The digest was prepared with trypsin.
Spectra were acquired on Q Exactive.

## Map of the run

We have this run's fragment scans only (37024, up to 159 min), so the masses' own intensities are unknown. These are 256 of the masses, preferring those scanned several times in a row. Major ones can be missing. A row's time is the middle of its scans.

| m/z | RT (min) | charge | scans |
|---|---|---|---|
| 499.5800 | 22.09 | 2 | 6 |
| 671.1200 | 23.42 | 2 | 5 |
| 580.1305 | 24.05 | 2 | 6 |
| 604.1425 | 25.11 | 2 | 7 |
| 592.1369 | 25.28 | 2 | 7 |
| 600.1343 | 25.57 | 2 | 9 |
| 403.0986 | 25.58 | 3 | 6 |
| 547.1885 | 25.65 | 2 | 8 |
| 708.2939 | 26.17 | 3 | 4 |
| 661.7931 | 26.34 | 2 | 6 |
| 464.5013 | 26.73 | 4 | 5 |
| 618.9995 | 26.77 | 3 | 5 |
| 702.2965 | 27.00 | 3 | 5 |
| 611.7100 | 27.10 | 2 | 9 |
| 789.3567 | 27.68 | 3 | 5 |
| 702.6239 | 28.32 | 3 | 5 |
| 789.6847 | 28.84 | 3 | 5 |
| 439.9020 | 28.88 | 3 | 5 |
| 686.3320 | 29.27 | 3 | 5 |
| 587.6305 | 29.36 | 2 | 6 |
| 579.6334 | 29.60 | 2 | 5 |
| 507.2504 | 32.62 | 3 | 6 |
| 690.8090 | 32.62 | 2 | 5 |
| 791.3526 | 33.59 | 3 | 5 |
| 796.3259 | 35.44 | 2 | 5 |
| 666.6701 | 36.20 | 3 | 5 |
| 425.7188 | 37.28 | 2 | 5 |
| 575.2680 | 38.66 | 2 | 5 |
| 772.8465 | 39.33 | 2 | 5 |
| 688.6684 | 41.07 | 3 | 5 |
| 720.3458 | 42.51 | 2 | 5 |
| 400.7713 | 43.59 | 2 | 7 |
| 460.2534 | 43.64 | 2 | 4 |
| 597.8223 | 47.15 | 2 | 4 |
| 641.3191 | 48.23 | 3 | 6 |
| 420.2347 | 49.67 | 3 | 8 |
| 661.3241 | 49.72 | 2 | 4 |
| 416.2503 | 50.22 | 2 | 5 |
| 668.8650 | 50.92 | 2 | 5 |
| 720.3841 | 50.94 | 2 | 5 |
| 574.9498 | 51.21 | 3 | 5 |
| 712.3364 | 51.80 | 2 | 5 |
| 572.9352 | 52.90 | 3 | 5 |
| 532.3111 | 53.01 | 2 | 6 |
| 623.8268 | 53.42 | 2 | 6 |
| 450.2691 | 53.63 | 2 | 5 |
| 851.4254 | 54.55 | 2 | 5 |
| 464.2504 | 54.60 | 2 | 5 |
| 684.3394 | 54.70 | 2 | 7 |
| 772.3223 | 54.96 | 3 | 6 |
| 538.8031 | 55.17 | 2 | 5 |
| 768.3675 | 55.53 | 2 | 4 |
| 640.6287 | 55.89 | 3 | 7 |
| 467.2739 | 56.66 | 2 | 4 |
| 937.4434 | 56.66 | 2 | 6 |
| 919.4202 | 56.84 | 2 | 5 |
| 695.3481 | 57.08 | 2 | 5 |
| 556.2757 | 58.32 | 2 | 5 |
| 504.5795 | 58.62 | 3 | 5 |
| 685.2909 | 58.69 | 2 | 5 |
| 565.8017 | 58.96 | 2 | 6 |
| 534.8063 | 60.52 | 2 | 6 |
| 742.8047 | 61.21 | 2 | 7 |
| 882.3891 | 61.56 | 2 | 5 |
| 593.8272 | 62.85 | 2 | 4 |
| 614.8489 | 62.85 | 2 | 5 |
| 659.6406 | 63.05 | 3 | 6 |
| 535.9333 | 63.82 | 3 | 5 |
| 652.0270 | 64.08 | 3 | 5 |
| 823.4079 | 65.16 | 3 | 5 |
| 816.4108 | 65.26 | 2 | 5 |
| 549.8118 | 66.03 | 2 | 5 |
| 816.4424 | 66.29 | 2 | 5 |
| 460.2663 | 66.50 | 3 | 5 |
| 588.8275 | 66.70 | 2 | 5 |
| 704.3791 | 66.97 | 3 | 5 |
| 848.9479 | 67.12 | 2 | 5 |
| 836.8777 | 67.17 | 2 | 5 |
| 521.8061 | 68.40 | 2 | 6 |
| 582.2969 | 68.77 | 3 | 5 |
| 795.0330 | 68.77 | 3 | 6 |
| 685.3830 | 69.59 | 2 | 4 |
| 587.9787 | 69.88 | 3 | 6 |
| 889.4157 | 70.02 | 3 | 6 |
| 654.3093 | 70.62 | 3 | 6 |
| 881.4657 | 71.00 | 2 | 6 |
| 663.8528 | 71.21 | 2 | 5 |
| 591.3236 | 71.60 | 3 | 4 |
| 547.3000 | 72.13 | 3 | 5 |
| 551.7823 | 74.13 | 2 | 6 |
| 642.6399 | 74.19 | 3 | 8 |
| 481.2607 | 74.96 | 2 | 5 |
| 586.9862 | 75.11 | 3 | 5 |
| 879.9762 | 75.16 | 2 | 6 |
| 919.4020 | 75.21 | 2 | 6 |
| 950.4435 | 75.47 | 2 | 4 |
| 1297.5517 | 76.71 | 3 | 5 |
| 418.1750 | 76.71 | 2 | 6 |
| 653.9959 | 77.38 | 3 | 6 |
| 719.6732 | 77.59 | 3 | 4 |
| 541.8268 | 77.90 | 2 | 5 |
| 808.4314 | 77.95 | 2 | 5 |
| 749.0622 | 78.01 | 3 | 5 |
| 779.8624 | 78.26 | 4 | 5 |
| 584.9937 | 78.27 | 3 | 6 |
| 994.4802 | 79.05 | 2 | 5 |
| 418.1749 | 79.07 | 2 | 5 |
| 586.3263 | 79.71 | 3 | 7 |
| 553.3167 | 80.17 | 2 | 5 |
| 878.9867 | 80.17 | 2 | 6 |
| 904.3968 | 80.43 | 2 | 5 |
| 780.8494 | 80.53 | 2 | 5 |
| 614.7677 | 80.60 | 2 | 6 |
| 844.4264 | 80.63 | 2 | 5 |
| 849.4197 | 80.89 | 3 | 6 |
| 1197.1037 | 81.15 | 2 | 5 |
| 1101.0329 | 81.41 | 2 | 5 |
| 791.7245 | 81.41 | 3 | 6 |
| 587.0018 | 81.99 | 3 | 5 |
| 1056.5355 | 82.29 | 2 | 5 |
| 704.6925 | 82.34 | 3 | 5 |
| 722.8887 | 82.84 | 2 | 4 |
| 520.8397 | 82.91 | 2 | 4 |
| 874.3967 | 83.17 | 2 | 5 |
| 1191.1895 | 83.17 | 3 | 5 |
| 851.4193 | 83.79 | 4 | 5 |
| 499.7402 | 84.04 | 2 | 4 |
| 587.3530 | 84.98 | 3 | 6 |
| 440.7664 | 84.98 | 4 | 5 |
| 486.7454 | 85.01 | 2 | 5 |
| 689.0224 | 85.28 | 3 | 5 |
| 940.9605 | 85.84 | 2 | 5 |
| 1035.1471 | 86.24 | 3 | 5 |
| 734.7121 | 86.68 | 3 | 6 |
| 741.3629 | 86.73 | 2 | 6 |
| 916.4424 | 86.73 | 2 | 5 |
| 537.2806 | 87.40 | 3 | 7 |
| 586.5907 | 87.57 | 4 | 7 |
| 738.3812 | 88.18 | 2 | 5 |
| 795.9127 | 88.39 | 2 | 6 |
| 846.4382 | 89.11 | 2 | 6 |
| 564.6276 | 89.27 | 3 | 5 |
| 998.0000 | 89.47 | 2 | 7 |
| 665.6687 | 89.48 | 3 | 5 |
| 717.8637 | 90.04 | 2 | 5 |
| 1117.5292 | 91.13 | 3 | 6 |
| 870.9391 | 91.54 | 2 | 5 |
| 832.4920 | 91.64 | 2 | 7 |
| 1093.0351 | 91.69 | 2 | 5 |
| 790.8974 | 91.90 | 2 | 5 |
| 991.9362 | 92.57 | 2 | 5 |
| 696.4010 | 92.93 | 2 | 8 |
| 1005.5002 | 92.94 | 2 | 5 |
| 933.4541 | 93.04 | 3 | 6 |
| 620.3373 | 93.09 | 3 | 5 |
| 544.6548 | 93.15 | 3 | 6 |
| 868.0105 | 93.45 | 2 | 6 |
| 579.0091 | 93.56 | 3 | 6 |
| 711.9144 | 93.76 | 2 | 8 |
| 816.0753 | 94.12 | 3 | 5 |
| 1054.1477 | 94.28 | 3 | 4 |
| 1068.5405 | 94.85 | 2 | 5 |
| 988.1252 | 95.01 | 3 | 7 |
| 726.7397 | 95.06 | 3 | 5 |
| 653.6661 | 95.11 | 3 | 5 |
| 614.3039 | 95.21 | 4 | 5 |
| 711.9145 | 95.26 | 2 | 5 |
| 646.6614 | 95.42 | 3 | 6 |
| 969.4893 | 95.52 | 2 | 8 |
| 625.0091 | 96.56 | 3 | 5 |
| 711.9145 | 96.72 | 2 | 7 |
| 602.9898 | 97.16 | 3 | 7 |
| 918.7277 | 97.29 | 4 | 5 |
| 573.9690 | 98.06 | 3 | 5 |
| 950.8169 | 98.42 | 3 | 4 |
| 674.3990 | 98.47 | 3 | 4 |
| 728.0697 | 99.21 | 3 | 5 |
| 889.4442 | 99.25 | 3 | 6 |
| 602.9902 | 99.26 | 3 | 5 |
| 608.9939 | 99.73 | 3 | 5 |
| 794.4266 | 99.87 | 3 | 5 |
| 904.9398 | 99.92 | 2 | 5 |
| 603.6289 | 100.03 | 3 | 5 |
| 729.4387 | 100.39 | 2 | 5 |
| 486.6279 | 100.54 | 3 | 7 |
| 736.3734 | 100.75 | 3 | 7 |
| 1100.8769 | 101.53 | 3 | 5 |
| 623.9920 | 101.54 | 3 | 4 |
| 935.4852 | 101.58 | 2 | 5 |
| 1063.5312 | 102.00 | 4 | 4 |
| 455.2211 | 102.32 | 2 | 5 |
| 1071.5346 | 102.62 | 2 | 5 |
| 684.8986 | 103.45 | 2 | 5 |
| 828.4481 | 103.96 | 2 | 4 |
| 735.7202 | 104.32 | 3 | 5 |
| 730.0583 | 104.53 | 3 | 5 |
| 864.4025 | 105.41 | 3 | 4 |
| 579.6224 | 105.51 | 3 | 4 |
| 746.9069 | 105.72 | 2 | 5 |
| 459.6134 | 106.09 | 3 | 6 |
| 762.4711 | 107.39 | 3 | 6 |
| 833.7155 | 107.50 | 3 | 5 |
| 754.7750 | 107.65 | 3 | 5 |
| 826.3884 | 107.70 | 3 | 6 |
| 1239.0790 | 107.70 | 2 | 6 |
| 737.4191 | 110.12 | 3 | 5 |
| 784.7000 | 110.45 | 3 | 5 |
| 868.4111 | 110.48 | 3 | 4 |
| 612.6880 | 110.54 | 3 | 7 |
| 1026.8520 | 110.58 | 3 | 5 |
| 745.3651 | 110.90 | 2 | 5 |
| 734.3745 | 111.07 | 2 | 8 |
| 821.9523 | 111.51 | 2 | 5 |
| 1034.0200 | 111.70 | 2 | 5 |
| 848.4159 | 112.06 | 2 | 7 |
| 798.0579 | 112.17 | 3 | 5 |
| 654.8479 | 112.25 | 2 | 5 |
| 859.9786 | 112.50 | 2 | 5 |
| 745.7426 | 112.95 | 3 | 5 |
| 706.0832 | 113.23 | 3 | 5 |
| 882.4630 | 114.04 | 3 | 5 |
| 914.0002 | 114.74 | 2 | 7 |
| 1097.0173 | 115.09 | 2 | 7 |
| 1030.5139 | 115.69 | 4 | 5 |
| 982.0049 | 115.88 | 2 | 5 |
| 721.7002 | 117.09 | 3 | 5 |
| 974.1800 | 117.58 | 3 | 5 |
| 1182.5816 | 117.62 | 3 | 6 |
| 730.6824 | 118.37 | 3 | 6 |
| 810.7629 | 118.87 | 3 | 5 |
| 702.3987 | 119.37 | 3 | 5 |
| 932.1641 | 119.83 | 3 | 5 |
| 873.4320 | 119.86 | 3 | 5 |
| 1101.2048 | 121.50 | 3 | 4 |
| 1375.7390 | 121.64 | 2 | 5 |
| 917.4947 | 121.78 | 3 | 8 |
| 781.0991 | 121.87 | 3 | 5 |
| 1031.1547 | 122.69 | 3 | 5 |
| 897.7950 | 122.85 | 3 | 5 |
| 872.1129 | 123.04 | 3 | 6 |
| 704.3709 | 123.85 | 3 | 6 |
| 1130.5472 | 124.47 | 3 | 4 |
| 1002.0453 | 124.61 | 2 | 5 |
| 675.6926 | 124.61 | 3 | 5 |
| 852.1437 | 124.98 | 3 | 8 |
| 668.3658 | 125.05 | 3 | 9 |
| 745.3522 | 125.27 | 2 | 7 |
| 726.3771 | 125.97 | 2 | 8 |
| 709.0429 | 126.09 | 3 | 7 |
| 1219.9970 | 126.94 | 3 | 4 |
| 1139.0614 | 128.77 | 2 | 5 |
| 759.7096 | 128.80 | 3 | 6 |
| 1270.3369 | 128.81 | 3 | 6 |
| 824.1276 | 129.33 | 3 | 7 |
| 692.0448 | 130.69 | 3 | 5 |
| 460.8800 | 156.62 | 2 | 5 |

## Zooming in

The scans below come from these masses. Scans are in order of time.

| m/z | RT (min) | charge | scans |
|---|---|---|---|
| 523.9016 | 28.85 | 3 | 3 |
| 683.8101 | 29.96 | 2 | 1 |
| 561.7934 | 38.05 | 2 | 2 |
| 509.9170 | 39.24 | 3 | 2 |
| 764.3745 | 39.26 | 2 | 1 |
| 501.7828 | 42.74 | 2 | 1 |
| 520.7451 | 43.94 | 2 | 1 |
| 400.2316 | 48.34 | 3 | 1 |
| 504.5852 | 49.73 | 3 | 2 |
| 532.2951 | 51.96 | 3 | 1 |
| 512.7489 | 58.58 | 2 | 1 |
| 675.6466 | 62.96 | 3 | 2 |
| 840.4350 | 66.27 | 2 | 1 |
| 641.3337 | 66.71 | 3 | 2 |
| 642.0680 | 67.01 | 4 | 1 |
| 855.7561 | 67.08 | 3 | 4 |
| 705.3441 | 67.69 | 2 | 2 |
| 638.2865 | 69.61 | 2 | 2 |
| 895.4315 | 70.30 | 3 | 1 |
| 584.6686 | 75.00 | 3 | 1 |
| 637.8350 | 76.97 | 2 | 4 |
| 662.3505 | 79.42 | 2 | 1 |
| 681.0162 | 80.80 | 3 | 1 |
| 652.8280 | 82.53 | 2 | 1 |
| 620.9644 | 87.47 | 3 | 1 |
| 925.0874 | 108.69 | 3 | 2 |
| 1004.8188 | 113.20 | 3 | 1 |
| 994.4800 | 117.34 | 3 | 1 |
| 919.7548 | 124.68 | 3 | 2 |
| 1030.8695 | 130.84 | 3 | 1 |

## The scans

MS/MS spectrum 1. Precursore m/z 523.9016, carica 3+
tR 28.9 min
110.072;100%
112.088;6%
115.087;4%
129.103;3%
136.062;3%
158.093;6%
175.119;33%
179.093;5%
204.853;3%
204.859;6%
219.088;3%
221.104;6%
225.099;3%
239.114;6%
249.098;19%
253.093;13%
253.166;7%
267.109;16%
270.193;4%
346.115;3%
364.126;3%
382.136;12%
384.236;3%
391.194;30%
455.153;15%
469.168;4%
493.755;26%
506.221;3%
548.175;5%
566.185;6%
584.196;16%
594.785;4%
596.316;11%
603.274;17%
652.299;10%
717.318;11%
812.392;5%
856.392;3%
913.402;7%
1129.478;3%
Possible sequences:
1. [Acetyl]-SHDSDLRNPDSER	very strong, 99%
Explained peaks: 110.07 = Imm-H, 112.09 = Imm-R-17, 158.09 = y1-17, 175.12 = y1, 225.10 = HD-28 internal, 239.11 = a2, 249.10 = b2-18, 253.09 = HD internal, 267.11 = b2, 270.19 = LR internal, 364.13 = b3-18, 382.14 = b3, 384.24 = LRN internal, 391.19 = y3, 455.15 = HDSD internal, 469.17 = b4, 493.76 = y8^2, 506.22 = y4, 566.19 = b5-18, 584.20 = b5, 594.79 = y10^2, 603.27 = y5, 652.30 = y11^2, 717.32 = y6, 856.39 = y7-17

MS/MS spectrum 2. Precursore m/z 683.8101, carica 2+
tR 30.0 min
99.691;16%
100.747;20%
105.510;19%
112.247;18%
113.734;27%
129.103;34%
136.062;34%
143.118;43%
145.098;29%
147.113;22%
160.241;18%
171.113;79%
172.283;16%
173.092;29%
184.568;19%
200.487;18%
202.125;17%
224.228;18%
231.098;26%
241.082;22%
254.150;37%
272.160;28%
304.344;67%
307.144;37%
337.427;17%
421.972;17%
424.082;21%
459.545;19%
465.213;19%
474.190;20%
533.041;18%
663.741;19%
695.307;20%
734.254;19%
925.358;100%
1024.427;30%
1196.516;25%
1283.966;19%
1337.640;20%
Possible sequences:
1. VATAVDDTESAC[Carbamidomethyl]K	very strong, 99%
Explained peaks: 129.10 = y1-18, 143.12 = a2, 145.10 = AT-28 internal, 147.11 = y1, 171.11 = b2, 173.09 = AT internal, 231.10 = TE internal, 254.15 = b3-18, 272.16 = b3, 307.14 = y2, 465.21 = y4, 695.31 = y6, 925.36 = y8, 1024.43 = y9, 1196.52 = y11

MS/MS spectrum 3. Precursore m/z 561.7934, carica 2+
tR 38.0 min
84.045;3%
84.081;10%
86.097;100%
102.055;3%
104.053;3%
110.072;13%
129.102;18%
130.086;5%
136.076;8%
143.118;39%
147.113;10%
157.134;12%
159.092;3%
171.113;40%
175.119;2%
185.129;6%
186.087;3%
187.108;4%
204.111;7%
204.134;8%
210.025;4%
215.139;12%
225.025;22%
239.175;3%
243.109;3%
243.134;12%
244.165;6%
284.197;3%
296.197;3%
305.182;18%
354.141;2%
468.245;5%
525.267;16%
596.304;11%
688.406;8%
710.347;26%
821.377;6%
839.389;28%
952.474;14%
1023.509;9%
Possible sequences:
1. VAIENAGYTGK	very strong, 99%
Explained peaks: 84.05 = Imm-E-18, 84.08 = Imm-K-17, 86.10 = Imm-L/I, 102.06 = Imm-E, 129.10 = y1-18, 130.09 = y1-17, 136.08 = Imm-Y, 143.12 = a2, 147.11 = y1, 157.13 = AI-28 internal, 171.11 = b2, 185.13 = AI internal, 186.09 = NA internal, 187.11 = y2-17, 204.13 = y2, 215.14 = IE-28 internal, 243.11 = NAG internal, 243.13 = IE internal, 284.20 = b3, 305.18 = y3, 468.25 = y4, 525.27 = y5, 596.30 = y6, 710.35 = y7, 821.38 = y8-18, 839.39 = y8, 952.47 = y9, 1023.51 = y10

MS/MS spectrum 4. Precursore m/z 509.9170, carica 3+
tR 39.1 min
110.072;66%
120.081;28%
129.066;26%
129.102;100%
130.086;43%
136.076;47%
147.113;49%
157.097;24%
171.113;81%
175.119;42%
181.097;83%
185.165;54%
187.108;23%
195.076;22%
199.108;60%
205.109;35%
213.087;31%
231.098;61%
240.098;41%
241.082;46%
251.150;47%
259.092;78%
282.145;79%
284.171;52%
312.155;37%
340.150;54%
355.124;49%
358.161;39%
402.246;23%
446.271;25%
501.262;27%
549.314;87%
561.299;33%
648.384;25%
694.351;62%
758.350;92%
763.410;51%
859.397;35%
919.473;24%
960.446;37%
Possible sequences:
1. EEVIPTTPM[Oxidation]TEHK	very strong, 99%
Explained peaks: 110.07 = Imm-H, 129.10 = y1-18, 130.09 = y1-17, 147.11 = y1, 231.10 = a2, 241.08 = b2-18, 259.09 = b2, 284.17 = y2, 340.15 = b3-18, 358.16 = b3, 694.35 = y6-64, 758.35 = y6, 859.40 = y7, 960.45 = y8

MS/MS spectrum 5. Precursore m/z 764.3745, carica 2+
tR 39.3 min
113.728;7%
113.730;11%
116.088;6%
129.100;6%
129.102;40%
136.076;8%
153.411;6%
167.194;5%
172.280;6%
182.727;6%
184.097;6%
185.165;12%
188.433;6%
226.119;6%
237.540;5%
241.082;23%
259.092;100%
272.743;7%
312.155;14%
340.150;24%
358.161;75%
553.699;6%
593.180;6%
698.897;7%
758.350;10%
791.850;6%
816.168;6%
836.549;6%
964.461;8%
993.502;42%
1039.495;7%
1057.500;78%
Same neutral mass as scan 4, at another charge and at about the same time. The peaks in common include scan 4's b2, b3 and y6.
Possible sequences:
1. EEVIPTTPM[Oxidation]TEHK	strong, 90%
Explained peaks: 129.10 = y1-18, 241.08 = b2-18, 259.09 = b2, 340.15 = b3-18, 358.16 = b3, 758.35 = y6, 993.50 = y9-64, 1039.50 = y9-18, 1057.50 = y9

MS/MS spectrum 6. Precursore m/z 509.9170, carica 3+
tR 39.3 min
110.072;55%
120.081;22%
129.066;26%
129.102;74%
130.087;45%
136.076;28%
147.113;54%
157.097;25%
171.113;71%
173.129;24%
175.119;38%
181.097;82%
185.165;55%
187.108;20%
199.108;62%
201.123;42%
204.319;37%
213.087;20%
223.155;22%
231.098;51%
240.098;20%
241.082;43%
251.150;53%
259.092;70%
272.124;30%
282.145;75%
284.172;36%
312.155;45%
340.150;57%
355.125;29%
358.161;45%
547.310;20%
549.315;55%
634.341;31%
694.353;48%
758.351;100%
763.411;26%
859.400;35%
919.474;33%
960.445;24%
The same precursor as scan 4 and at about the same time. Recurring here: scan 4's b2, b3, y1, y2, y6, y7 and y8.
Possible sequences:
1. EEVIPTTPM[Oxidation]TEHK	very strong, 99%
Explained peaks: 110.07 = Imm-H, 129.10 = y1-18, 130.09 = y1-17, 147.11 = y1, 231.10 = a2, 241.08 = b2-18, 259.09 = b2, 284.17 = y2, 340.15 = b3-18, 358.16 = b3, 694.35 = y6-64, 758.35 = y6, 859.40 = y7, 960.45 = y8

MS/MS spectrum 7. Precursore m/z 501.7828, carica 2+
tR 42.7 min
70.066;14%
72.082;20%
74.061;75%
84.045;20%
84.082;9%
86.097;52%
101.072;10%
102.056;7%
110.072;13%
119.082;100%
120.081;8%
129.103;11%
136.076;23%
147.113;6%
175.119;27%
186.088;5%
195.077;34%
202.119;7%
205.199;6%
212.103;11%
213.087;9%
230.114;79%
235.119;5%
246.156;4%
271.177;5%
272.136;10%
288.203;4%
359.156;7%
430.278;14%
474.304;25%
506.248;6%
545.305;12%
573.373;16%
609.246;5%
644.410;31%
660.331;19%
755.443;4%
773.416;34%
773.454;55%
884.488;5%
Possible sequences:
1. TQEAVSVLR	very strong, 99%
Explained peaks: 72.08 = Imm-V, 74.06 = a1, 84.05 = Imm-E-18, 86.10 = Imm-L/I, 101.07 = Imm-Q, 102.06 = Imm-E, 175.12 = y1, 202.12 = a2, 212.10 = b2-18, 213.09 = b2-17, 230.11 = b2, 271.18 = y2-17, 288.20 = y2, 359.16 = b3, 474.30 = y4, 573.37 = y5, 644.41 = y6, 755.44 = y7-18, 773.45 = y7, 884.49 = y8-17
Looks chimeric with: TQLDDAIAR, charge 2, m/z 501.76; its peaks: 246.16 = y2, 430.28 = y4, 545.31 = y5, 660.33 = y6, 773.42 = y7

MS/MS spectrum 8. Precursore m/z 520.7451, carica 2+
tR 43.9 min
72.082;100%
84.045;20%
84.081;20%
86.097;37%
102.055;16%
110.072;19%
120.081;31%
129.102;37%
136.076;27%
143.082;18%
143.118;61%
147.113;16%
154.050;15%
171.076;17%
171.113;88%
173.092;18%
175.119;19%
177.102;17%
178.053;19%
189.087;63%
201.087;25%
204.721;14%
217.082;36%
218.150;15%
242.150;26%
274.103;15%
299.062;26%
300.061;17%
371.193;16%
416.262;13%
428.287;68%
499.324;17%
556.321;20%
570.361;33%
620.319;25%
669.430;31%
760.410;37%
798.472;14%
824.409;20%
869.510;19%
Possible sequences:
1. SEGFGM[Oxidation]AGLR	moderate, 75%
Explained peaks: 84.05 = Imm-E-18, 86.10 = Imm-L/I, 102.06 = Imm-E, 120.08 = Imm-F, 175.12 = y1, 189.09 = a2, 217.08 = b2, 242.15 = AGL internal, 274.10 = b3, 416.26 = y4, 556.32 = y6-64, 620.32 = y6, 760.41 = y8-64, 824.41 = y8

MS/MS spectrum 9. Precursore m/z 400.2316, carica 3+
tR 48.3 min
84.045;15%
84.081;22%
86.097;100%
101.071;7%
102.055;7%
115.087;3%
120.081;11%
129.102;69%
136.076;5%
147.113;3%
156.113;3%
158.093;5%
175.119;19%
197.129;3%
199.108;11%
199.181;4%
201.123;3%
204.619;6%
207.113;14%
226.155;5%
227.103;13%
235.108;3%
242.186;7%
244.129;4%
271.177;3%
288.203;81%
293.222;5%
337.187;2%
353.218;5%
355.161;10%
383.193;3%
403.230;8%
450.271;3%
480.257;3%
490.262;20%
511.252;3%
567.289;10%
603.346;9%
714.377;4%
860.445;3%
Possible sequences:
1. LKPEQLSDLR	very strong, 98%
Explained peaks: 84.05 = Imm-E-18, 84.08 = Imm-K-17, 86.10 = Imm-L/I, 101.07 = Imm-Q, 102.06 = Imm-E, 158.09 = y1-17, 175.12 = y1, 199.11 = PE-28 internal, 201.12 = LS internal, 226.16 = KP internal, 227.10 = PE internal, 242.19 = b2, 271.18 = y2-17, 288.20 = y2, 355.16 = PEQ internal, 403.23 = y3, 450.27 = b4-18, 490.26 = y4, 603.35 = y5, 714.38 = y6-17, 860.45 = y7

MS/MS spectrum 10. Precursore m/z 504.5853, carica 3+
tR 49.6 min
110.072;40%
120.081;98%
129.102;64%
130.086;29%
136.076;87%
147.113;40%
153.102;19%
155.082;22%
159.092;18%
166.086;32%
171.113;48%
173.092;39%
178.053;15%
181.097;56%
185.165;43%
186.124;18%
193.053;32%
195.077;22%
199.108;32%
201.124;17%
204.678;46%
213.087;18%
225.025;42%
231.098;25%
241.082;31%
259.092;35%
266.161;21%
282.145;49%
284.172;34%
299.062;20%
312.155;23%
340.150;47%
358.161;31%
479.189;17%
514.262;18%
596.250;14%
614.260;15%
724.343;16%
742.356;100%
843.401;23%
Compared with scan 4, the neutral mass is about 16.00 Da lighter. Shared peaks include scan 4's b2, b3, y1 and y2. Shifted by that mass: scan 4's y6 to 742.36, y7 to 843.40.
Possible sequences:
1. EEVIPTTPMTEHK	very strong, 99%
Explained peaks: 110.07 = Imm-H, 129.10 = y1-18, 130.09 = y1-17, 147.11 = y1, 231.10 = a2, 241.08 = b2-18, 259.09 = b2, 266.16 = y2-18, 284.17 = y2, 340.15 = b3-18, 358.16 = b3, 514.26 = y4, 596.25 = PMTEH internal, 724.34 = y6-18, 742.36 = y6, 843.40 = y7

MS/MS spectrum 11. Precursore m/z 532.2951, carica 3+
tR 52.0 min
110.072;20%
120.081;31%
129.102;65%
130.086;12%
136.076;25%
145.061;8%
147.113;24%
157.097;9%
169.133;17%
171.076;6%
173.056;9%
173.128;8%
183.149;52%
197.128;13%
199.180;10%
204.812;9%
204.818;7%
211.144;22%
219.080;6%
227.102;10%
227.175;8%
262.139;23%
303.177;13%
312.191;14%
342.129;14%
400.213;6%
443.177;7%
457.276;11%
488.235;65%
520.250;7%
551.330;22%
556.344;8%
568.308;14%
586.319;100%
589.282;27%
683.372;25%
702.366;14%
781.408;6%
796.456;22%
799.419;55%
Possible sequences:
1. KGVTAEPIPLTPEDK	very strong, 99%
Explained peaks: 129.10 = y1-18, 130.09 = y1-17, 147.11 = y1, 157.10 = GV internal, 183.15 = PI-28 internal, 211.14 = PI internal, 227.10 = EP internal, 262.14 = y2, 312.19 = PLT internal, 342.13 = PED internal, 400.21 = y7^2, 443.18 = TPED internal, 457.28 = b5, 488.24 = y4, 568.31 = b6-18, 586.32 = b6, 589.28 = y5, 683.37 = b7, 702.37 = y6, 781.41 = y7-18, 796.46 = b8, 799.42 = y7

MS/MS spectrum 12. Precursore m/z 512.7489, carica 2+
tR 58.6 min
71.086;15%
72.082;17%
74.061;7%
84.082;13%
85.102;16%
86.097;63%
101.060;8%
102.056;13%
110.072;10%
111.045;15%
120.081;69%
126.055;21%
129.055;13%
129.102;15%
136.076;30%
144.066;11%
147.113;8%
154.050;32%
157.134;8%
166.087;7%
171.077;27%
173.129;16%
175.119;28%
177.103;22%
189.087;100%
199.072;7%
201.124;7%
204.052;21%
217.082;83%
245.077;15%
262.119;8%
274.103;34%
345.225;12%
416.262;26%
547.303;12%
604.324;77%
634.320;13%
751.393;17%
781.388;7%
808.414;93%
Possible sequences:
1. SEGFGMAGLR	very strong, 99%
Explained peaks: 86.10 = Imm-L/I, 102.06 = Imm-E, 120.08 = Imm-F, 175.12 = y1, 189.09 = a2, 199.07 = b2-18, 217.08 = b2, 262.12 = GFG internal, 274.10 = b3, 345.23 = y3, 416.26 = y4, 547.30 = y5, 604.32 = y6, 751.39 = y7, 808.41 = y8

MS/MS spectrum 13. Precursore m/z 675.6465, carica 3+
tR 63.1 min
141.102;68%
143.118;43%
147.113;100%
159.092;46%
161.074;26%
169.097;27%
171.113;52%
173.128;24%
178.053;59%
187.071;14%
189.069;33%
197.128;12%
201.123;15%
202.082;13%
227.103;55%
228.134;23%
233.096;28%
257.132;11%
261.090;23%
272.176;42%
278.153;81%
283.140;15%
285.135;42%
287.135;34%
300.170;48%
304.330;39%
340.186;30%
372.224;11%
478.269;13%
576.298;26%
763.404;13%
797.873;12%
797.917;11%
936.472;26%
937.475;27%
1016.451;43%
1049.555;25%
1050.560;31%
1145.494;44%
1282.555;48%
Possible sequences:
1. LGMEAAGIHETC[Carbamidomethyl]YNSIMK	strong, 90%
Explained peaks: 143.12 = a2, 147.11 = y1, 171.11 = b2, 278.15 = y2, 478.27 = y4, 797.87 = y14^2, 1016.45 = y8, 1145.49 = y9, 1282.56 = y10

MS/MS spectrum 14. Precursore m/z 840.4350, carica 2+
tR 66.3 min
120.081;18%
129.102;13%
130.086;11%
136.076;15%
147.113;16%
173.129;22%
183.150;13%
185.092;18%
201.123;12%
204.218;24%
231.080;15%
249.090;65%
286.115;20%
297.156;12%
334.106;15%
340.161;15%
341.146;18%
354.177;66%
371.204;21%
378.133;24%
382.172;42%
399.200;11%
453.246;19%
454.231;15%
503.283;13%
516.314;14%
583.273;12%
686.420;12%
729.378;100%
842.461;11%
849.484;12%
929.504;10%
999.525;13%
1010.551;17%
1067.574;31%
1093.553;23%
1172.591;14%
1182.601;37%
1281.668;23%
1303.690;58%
Possible sequences:
1. GGNGLVDGPALPENLEK	very strong, 99%
Explained peaks: 129.10 = y1-18, 130.09 = y1-17, 147.11 = y1, 286.12 = b4, 341.15 = PEN internal, 371.20 = a5, 382.17 = b5-17, 399.20 = b5, 454.23 = LPEN internal, 503.28 = y4, 583.27 = PENLE internal, 729.38 = y6, 842.46 = y7, 1010.55 = y9, 1067.57 = y10, 1182.60 = y11, 1281.67 = y12

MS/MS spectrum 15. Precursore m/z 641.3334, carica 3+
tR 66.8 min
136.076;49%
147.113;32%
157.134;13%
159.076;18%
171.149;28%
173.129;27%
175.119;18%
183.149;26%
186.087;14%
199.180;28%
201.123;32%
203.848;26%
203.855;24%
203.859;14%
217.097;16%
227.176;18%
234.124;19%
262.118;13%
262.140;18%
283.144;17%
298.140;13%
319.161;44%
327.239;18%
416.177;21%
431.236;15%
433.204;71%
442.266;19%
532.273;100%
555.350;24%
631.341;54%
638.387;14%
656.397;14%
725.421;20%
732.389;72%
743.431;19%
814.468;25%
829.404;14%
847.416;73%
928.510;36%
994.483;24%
Possible sequences:
1. KVVDLTSANFDTVVNGDK	very strong, 99%
Explained peaks: 147.11 = y1, 159.08 = SA internal, 173.13 = TV-28 internal, 186.09 = AN internal, 201.12 = TV internal, 234.12 = NF-28 internal, 262.12 = NF internal, 262.14 = y2, 319.16 = y3, 327.24 = b3, 416.18 = y4-17, 433.20 = y4, 442.27 = b4, 532.27 = y5, 555.35 = b5, 631.34 = y6, 638.39 = b6-18, 656.40 = b6, 725.42 = b7-18, 732.39 = y7, 743.43 = b7, 814.47 = b8, 829.40 = y8-18, 847.42 = y8, 928.51 = b9, 994.48 = y9

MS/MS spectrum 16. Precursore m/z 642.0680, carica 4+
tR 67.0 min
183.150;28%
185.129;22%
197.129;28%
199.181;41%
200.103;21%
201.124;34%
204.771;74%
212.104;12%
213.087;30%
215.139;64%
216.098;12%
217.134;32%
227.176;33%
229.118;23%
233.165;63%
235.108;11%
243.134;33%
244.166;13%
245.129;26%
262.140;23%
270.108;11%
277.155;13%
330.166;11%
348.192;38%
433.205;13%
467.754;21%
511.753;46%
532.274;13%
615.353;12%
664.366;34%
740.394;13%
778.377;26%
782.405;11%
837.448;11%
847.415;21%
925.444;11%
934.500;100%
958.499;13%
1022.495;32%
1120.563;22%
Possible sequences:
1. EILGTAQSVGC[Carbamidomethyl]TVEGEPPHDIIDK	strong, 90%
Explained peaks: 215.14 = a2, 243.13 = b2, 262.14 = y2, 330.17 = TVE internal, 467.75 = y8^2, 532.27 = y9^2, 740.39 = y6, 782.41 = b8-18, 837.45 = y7, 934.50 = y8, 1120.56 = y10

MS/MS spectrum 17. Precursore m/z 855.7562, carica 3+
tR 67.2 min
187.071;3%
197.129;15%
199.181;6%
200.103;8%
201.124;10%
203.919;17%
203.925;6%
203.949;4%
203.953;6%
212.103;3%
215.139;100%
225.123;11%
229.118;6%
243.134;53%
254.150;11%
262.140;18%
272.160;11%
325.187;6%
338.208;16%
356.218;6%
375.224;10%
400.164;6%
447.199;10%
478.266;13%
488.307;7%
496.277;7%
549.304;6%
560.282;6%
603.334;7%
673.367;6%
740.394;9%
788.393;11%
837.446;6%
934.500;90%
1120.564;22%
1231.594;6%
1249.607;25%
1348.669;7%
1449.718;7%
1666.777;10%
The same neutral mass as scan 16, at another charge and at about the same time. The peaks in common include scan 16's b2, y2, y6, y7, y8 and y10.
Possible sequences:
1. EILGTAQSVGC[Carbamidomethyl]TVEGEPPHDIIDK	very strong, 99%
Explained peaks: 187.07 = EG internal, 200.10 = AQ internal, 201.12 = TV internal, 215.14 = a2, 225.12 = b2-18, 229.12 = VE internal, 243.13 = b2, 254.15 = LGT-18 internal, 262.14 = y2, 272.16 = LGT internal, 338.21 = b3-18, 356.22 = b3, 375.22 = y3, 447.20 = PPHD internal, 488.31 = y4, 496.28 = b5-18, 560.28 = PPHDI internal, 603.33 = y5, 673.37 = PPHDII internal, 740.39 = y6, 837.45 = y7, 934.50 = y8, 1120.56 = y10, 1231.59 = y11-18, 1249.61 = y11, 1348.67 = y12, 1449.72 = y13, 1666.78 = y15

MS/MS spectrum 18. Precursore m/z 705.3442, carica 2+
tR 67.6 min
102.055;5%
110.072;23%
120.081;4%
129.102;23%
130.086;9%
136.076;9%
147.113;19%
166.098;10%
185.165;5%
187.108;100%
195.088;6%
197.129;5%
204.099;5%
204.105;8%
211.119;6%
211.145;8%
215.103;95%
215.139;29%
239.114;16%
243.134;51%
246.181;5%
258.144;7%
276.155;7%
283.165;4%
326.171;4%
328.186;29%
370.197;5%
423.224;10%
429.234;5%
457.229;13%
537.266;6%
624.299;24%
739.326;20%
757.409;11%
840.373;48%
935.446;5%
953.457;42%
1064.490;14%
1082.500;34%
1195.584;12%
Possible sequences:
1. DVIELTDSNFEK	very strong, 99%
Explained peaks: 102.06 = Imm-E, 120.08 = Imm-F, 129.10 = y1-18, 130.09 = y1-17, 147.11 = y1, 187.11 = a2, 197.13 = LT-18 internal, 215.10 = b2, 215.14 = LT internal, 243.13 = IE internal, 258.14 = y2-18, 276.16 = y2, 328.19 = b3, 423.22 = y3, 429.23 = a4, 457.23 = b4, 537.27 = y4, 624.30 = y5, 739.33 = y6, 840.37 = y7, 935.45 = y8-18, 953.46 = y8, 1064.49 = y9-18, 1082.50 = y9, 1195.58 = y10

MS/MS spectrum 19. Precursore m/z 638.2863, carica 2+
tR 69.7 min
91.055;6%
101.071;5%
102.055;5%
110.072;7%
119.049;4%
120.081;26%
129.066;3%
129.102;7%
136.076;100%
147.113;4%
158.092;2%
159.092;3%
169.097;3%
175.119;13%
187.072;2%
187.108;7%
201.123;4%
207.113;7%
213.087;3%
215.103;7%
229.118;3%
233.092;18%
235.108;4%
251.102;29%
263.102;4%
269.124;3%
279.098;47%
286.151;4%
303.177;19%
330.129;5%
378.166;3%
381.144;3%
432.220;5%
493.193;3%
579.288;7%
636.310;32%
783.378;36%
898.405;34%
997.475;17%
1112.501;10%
Possible sequences:
1. YDVDFGFEQR	very strong, 99%
Explained peaks: 101.07 = Imm-Q, 102.06 = Imm-E, 120.08 = Imm-F, 136.08 = Imm-Y, 158.09 = y1-17, 175.12 = y1, 187.11 = DV-28 internal, 215.10 = DV internal, 235.11 = DF-28 internal, 251.10 = a2, 263.10 = DF internal, 279.10 = b2, 286.15 = y2-17, 303.18 = y2, 330.13 = DVD internal, 378.17 = b3, 432.22 = y3, 493.19 = b4, 579.29 = y4, 636.31 = y5, 783.38 = y6, 898.41 = y7, 997.48 = y8, 1112.50 = y9

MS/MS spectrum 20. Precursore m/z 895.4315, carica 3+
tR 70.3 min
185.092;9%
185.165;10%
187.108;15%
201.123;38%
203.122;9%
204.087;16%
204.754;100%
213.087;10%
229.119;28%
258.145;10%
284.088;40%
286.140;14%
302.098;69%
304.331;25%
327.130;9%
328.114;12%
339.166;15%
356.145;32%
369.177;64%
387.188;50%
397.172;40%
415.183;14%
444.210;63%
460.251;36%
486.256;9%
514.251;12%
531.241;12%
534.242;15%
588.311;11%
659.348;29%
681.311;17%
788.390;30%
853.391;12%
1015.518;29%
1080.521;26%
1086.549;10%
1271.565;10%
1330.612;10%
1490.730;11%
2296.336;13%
Possible sequences:
1. EGDIVPNNAHFATTMANIEAQGGQAK	strong, 90%
Explained peaks: 201.12 = y2-17, 284.09 = b3-18, 286.14 = GDI internal, 302.10 = b3, 387.19 = a4, 397.17 = b4-18, 415.18 = b4, 460.25 = y5, 486.26 = a5, 514.25 = b5, 534.24 = PNNAH internal, 588.31 = y6, 659.35 = y7, 681.31 = PNNAHF internal, 788.39 = y8, 1015.52 = y10, 1086.55 = y11, 1490.73 = y15

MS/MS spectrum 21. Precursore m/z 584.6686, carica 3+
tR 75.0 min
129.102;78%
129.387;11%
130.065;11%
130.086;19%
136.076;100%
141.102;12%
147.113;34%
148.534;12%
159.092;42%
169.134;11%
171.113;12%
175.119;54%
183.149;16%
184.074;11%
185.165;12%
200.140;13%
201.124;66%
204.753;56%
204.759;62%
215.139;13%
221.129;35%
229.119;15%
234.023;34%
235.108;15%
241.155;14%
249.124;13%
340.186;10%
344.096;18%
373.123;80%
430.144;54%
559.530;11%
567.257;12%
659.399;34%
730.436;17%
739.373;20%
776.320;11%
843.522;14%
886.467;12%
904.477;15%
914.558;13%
Possible sequences:
1. HNTTTALVALAWGIKR	strong, 90%
Explained peaks: 159.09 = Imm-W, 175.12 = y1, 200.14 = y3-17^2, 659.40 = y5, 730.44 = y6, 739.37 = b7, 843.52 = y7, 914.56 = y8

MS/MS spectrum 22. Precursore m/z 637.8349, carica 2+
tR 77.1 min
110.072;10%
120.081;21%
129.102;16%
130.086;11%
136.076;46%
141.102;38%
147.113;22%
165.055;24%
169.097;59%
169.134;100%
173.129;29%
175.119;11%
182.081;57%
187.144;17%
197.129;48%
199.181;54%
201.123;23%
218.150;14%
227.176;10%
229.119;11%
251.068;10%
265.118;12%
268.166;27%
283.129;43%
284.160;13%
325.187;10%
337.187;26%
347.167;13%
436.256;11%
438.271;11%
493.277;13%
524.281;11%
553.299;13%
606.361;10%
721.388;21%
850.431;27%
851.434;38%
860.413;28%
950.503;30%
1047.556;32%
Possible sequences:
1. SLTLGEVLDGDR	strong, 90%
Explained peaks: 173.13 = a2, 175.12 = y1, 201.12 = b2, 284.16 = b3-18, 347.17 = y3, 860.41 = y8

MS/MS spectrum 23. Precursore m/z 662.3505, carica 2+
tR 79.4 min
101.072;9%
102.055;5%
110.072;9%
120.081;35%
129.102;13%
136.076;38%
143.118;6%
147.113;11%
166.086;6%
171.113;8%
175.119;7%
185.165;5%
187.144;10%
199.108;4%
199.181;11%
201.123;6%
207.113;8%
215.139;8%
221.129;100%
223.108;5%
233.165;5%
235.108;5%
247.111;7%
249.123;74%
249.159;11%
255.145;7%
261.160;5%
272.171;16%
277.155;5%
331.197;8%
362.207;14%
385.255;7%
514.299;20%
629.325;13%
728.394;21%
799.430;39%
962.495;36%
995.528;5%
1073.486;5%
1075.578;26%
Possible sequences:
1. TFLYAVDELPR	very strong, 99%
Explained peaks: 102.06 = Imm-E, 120.08 = Imm-F, 136.08 = Imm-Y, 143.12 = AV-28 internal, 171.11 = AV internal, 175.12 = y1, 207.11 = YA-28 internal, 221.13 = a2, 233.17 = FL-28 internal, 235.11 = YA internal, 249.12 = b2, 249.16 = LY-28 internal, 255.15 = y2-17, 261.16 = FL internal, 272.17 = y2, 277.16 = LY internal, 362.21 = b3, 385.26 = y3, 514.30 = y4, 629.33 = y5, 728.39 = y6, 799.43 = y7, 962.50 = y8, 1075.58 = y9

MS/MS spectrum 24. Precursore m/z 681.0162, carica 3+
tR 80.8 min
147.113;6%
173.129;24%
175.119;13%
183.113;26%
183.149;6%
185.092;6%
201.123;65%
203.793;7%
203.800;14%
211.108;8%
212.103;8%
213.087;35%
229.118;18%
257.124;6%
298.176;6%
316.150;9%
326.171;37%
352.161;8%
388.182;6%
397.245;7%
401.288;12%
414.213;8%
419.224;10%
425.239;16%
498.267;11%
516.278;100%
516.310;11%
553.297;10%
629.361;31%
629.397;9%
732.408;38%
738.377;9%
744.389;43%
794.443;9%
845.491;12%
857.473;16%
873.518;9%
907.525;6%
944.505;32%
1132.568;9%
Possible sequences:
1. EVPEVVGAQGMSIDLPGGGTK	moderate, 75%
Explained peaks: 147.11 = y1, 201.12 = a2, 211.11 = b2-18, 212.10 = PGG internal, 229.12 = b2, 257.12 = GAQ internal, 298.18 = a3, 316.15 = SID internal, 326.17 = b3, 419.22 = y5, 425.24 = VPEV internal, 498.27 = y6-18, 516.28 = y6, 553.30 = PEVVGA internal, 629.36 = y7, 744.39 = y8, 857.47 = y9, 944.51 = y10, 1132.57 = y12

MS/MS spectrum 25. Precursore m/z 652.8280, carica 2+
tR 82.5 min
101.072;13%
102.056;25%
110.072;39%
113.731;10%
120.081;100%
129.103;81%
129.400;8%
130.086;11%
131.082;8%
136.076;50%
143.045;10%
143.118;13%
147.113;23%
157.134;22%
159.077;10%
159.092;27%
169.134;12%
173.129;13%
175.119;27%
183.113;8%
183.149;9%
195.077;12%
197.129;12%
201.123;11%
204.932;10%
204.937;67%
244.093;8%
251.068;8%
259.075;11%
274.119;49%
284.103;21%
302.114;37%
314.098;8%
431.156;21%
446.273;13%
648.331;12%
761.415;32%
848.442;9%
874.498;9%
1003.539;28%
Possible sequences:
1. DWELLSDGTLR	very strong, 99%
Explained peaks: 102.06 = Imm-E, 159.09 = Imm-W, 175.12 = y1, 274.12 = a2, 284.10 = b2-18, 302.11 = b2, 431.16 = b3, 446.27 = y4, 648.33 = y6, 761.42 = y7, 874.50 = y8, 1003.54 = y9

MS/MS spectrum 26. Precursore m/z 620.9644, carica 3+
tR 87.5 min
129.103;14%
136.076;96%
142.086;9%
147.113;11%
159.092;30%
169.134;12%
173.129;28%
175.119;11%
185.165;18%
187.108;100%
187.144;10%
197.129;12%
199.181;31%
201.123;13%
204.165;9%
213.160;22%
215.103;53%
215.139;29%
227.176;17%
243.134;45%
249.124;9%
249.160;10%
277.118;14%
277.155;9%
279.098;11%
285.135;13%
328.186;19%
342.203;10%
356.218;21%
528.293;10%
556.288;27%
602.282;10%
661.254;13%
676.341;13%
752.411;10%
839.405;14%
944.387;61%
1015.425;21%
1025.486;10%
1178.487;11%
Possible sequences:
1. DVLIELYAPWC[Carbamidomethyl]GHC[Carbamidomethyl]K	very strong, 99%
Explained peaks: 129.10 = y1-18, 136.08 = Imm-Y, 147.11 = y1, 159.09 = Imm-W, 185.17 = VL-28 internal, 187.11 = a2, 199.18 = LI-28 internal, 213.16 = VL internal, 215.10 = b2, 215.14 = IE-28 internal, 227.18 = LI internal, 243.13 = IE internal, 249.16 = LY-28 internal, 277.16 = LY internal, 328.19 = b3, 356.22 = LIE internal, 661.25 = y5, 944.39 = y7, 1015.43 = y8, 1178.49 = y9

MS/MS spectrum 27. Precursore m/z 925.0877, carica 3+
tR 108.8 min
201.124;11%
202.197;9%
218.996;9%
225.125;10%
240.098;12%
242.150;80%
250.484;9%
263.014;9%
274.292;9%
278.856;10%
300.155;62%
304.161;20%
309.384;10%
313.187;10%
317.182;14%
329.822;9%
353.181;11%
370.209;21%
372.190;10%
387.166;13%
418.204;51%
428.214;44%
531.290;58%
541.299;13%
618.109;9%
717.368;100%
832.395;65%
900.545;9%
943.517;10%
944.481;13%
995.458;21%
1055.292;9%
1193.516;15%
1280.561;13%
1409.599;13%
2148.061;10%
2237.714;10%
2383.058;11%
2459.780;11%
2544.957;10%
Possible sequences:
1. DALQLQQFIQDSEDM[Oxidation]YDWLNER	strong, 90%
Explained peaks: 242.15 = LQ internal, 300.16 = b3, 304.16 = y2, 313.19 = ALQ internal, 370.21 = QLQ internal, 418.20 = y3, 428.21 = b4, 531.29 = y4, 541.30 = b5, 717.37 = y5, 832.40 = y6, 944.48 = b8, 995.46 = y7, 1193.52 = y9-64, 1409.60 = y11-64

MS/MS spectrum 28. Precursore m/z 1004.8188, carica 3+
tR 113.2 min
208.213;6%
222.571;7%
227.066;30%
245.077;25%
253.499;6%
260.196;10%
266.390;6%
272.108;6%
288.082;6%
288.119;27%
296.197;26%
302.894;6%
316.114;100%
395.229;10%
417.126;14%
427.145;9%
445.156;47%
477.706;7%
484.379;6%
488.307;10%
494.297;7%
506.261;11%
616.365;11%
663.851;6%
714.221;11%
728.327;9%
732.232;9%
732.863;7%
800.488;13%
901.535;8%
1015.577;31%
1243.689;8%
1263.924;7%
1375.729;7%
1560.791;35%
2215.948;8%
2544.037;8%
Possible sequences:
1. [Acetyl]-SDAEGDDVQPTPVVGEMDINTALQEVLK	strong, 90%
Explained peaks: 227.07 = b2-18, 245.08 = b2, 260.20 = y2, 288.08 = GDD internal, 288.12 = a3, 296.20 = PVV internal, 316.11 = b3, 395.23 = PTPV internal, 417.13 = EGDD internal, 427.15 = b4-18, 445.16 = b4, 488.31 = y4, 494.30 = PTPVV internal, 616.37 = y5, 714.22 = b7-18, 732.23 = b7, 800.49 = y7, 901.54 = y8, 1015.58 = y9, 1243.69 = y11, 1560.79 = y14

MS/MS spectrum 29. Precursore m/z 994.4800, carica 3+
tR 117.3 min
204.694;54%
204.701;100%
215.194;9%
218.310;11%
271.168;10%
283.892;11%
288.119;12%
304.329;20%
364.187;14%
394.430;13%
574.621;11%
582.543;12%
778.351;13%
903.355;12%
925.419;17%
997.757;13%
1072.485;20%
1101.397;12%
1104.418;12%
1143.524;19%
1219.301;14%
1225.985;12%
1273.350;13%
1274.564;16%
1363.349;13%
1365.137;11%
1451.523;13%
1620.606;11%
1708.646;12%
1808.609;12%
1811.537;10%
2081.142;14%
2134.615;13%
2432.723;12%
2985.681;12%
Possible sequences:
1. TVYVGNLDTTLSAEQLMAFFSGC[Carbamidomethyl]GEIR as its M+2 isotope	weak, 55%
Explained peaks: 364.19 = b3, 778.35 = y7, 925.42 = y8, 1072.49 = y9, 1143.52 = y10, 1274.56 = y11

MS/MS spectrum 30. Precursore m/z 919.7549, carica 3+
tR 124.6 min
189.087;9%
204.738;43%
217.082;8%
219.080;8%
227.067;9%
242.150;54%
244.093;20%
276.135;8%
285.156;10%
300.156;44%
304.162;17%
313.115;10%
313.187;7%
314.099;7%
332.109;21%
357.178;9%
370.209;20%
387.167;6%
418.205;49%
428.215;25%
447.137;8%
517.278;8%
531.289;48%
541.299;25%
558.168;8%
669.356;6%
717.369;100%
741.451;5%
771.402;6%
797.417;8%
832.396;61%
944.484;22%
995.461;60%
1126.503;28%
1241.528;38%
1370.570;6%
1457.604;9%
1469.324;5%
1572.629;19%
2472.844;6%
Relative to scan 27, this peptide measures about 16.00 Da lighter. Recurring here: scan 27's b5, b8, y2, y3, y4, y5, y6 and y7.
Possible sequences:
1. DALQLQQFIQDSEDMYDWLNER	very strong, 99%
Explained peaks: 189.09 = SE-28 internal, 217.08 = SE internal, 242.15 = LQ internal, 244.09 = QD internal, 276.14 = QF internal, 300.16 = b3, 304.16 = y2, 313.19 = ALQ internal, 314.10 = DSE-18 internal, 332.11 = DSE internal, 357.18 = IQD internal, 370.21 = QLQ internal, 418.21 = y3, 428.22 = b4, 447.14 = DSED internal, 517.28 = LQQF internal, 531.29 = y4, 541.30 = b5, 669.36 = b6, 717.37 = y5, 797.42 = b7, 832.40 = y6, 944.48 = b8, 995.46 = y7, 1126.50 = y8, 1241.53 = y9, 1370.57 = y10, 1457.60 = y11, 1572.63 = y12

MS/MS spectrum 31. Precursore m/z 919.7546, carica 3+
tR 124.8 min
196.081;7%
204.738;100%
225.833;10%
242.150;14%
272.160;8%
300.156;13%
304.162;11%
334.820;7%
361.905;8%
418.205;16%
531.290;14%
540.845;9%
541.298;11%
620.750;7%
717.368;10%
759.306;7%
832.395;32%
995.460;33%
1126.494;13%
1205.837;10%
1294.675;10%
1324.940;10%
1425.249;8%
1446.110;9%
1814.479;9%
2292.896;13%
Same precursor as scan 30 and at about the same time. Recurring here: that scan's b5, y2, y3, y4, y5, y6, y7 and y8.
Possible sequences:
1. DALQLQQFIQDSEDMYDWLNER	strong, 90%
Explained peaks: 242.15 = LQ internal, 272.16 = a3, 300.16 = b3, 304.16 = y2, 418.21 = y3, 531.29 = y4, 541.30 = b5, 717.37 = y5, 832.40 = y6, 995.46 = y7, 1126.49 = y8

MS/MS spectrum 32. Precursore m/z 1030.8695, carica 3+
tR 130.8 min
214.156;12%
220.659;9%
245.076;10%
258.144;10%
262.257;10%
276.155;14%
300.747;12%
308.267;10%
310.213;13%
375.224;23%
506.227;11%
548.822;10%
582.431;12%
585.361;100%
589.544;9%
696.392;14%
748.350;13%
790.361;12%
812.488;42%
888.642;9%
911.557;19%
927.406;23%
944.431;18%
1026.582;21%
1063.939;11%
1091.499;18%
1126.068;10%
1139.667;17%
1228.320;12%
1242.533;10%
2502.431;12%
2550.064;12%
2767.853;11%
Possible sequences:
1. QIASSEDNVFISVGFDELLDVVQPIVEK	strong, 90%
Explained peaks: 214.16 = a2, 245.08 = ED internal, 258.14 = y2-18, 276.16 = y2, 310.21 = PIV internal, 375.22 = y3, 585.36 = y5, 696.39 = y6-17, 812.49 = y7, 911.56 = y8, 927.41 = b9-17, 944.43 = b9, 1026.58 = y9, 1091.50 = b10, 1139.67 = y10

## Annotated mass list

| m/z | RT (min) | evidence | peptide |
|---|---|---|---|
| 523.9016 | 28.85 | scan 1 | [Acetyl]-SHDSDLRNPDSER |
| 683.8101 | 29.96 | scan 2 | VATAVDDTESAC[Carbamidomethyl]K |
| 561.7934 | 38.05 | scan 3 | VAIENAGYTGK |
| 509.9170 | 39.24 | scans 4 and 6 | EEVIPTTPM[Oxidation]TEHK |
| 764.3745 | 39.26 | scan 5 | EEVIPTTPM[Oxidation]TEHK |
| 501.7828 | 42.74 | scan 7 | TQEAVSVLR |
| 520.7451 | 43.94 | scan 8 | SEGFGM[Oxidation]AGLR (uncertain) |
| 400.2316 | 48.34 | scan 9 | LKPEQLSDLR |
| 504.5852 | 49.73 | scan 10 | EEVIPTTPMTEHK |
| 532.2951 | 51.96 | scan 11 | KGVTAEPIPLTPEDK |
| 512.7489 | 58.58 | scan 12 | SEGFGMAGLR |
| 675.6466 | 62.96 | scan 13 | LGMEAAGIHETC[Carbamidomethyl]YNSIMK |
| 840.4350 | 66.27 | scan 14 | GGNGLVDGPALPENLEK |
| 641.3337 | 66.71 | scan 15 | KVVDLTSANFDTVVNGDK |
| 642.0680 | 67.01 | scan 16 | EILGTAQSVGC[Carbamidomethyl]TVEGEPPHDIIDK |
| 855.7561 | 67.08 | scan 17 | EILGTAQSVGC[Carbamidomethyl]TVEGEPPHDIIDK |
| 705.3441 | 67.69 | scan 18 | DVIELTDSNFEK |
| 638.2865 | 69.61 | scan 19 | YDVDFGFEQR |
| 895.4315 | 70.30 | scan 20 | EGDIVPNNAHFATTMANIEAQGGQAK |
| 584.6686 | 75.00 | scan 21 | HNTTTALVALAWGIKR |
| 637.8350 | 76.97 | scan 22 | SLTLGEVLDGDR |
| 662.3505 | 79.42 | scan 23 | TFLYAVDELPR |
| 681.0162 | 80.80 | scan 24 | EVPEVVGAQGMSIDLPGGGTK (uncertain) |
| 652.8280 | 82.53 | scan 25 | DWELLSDGTLR |
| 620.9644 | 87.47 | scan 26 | DVLIELYAPWC[Carbamidomethyl]GHC[Carbamidomethyl]K |
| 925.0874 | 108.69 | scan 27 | DALQLQQFIQDSEDM[Oxidation]YDWLNER |
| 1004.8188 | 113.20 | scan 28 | [Acetyl]-SDAEGDDVQPTPVVGEMDINTALQEVLK |
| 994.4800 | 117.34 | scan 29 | TVYVGNLDTTLSAEQLMAFFSGC[Carbamidomethyl]GEIR as its M+2 isotope (uncertain) |
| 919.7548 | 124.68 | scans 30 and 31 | DALQLQQFIQDSEDMYDWLNER |
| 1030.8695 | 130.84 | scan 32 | QIASSEDNVFISVGFDELLDVVQPIVEK |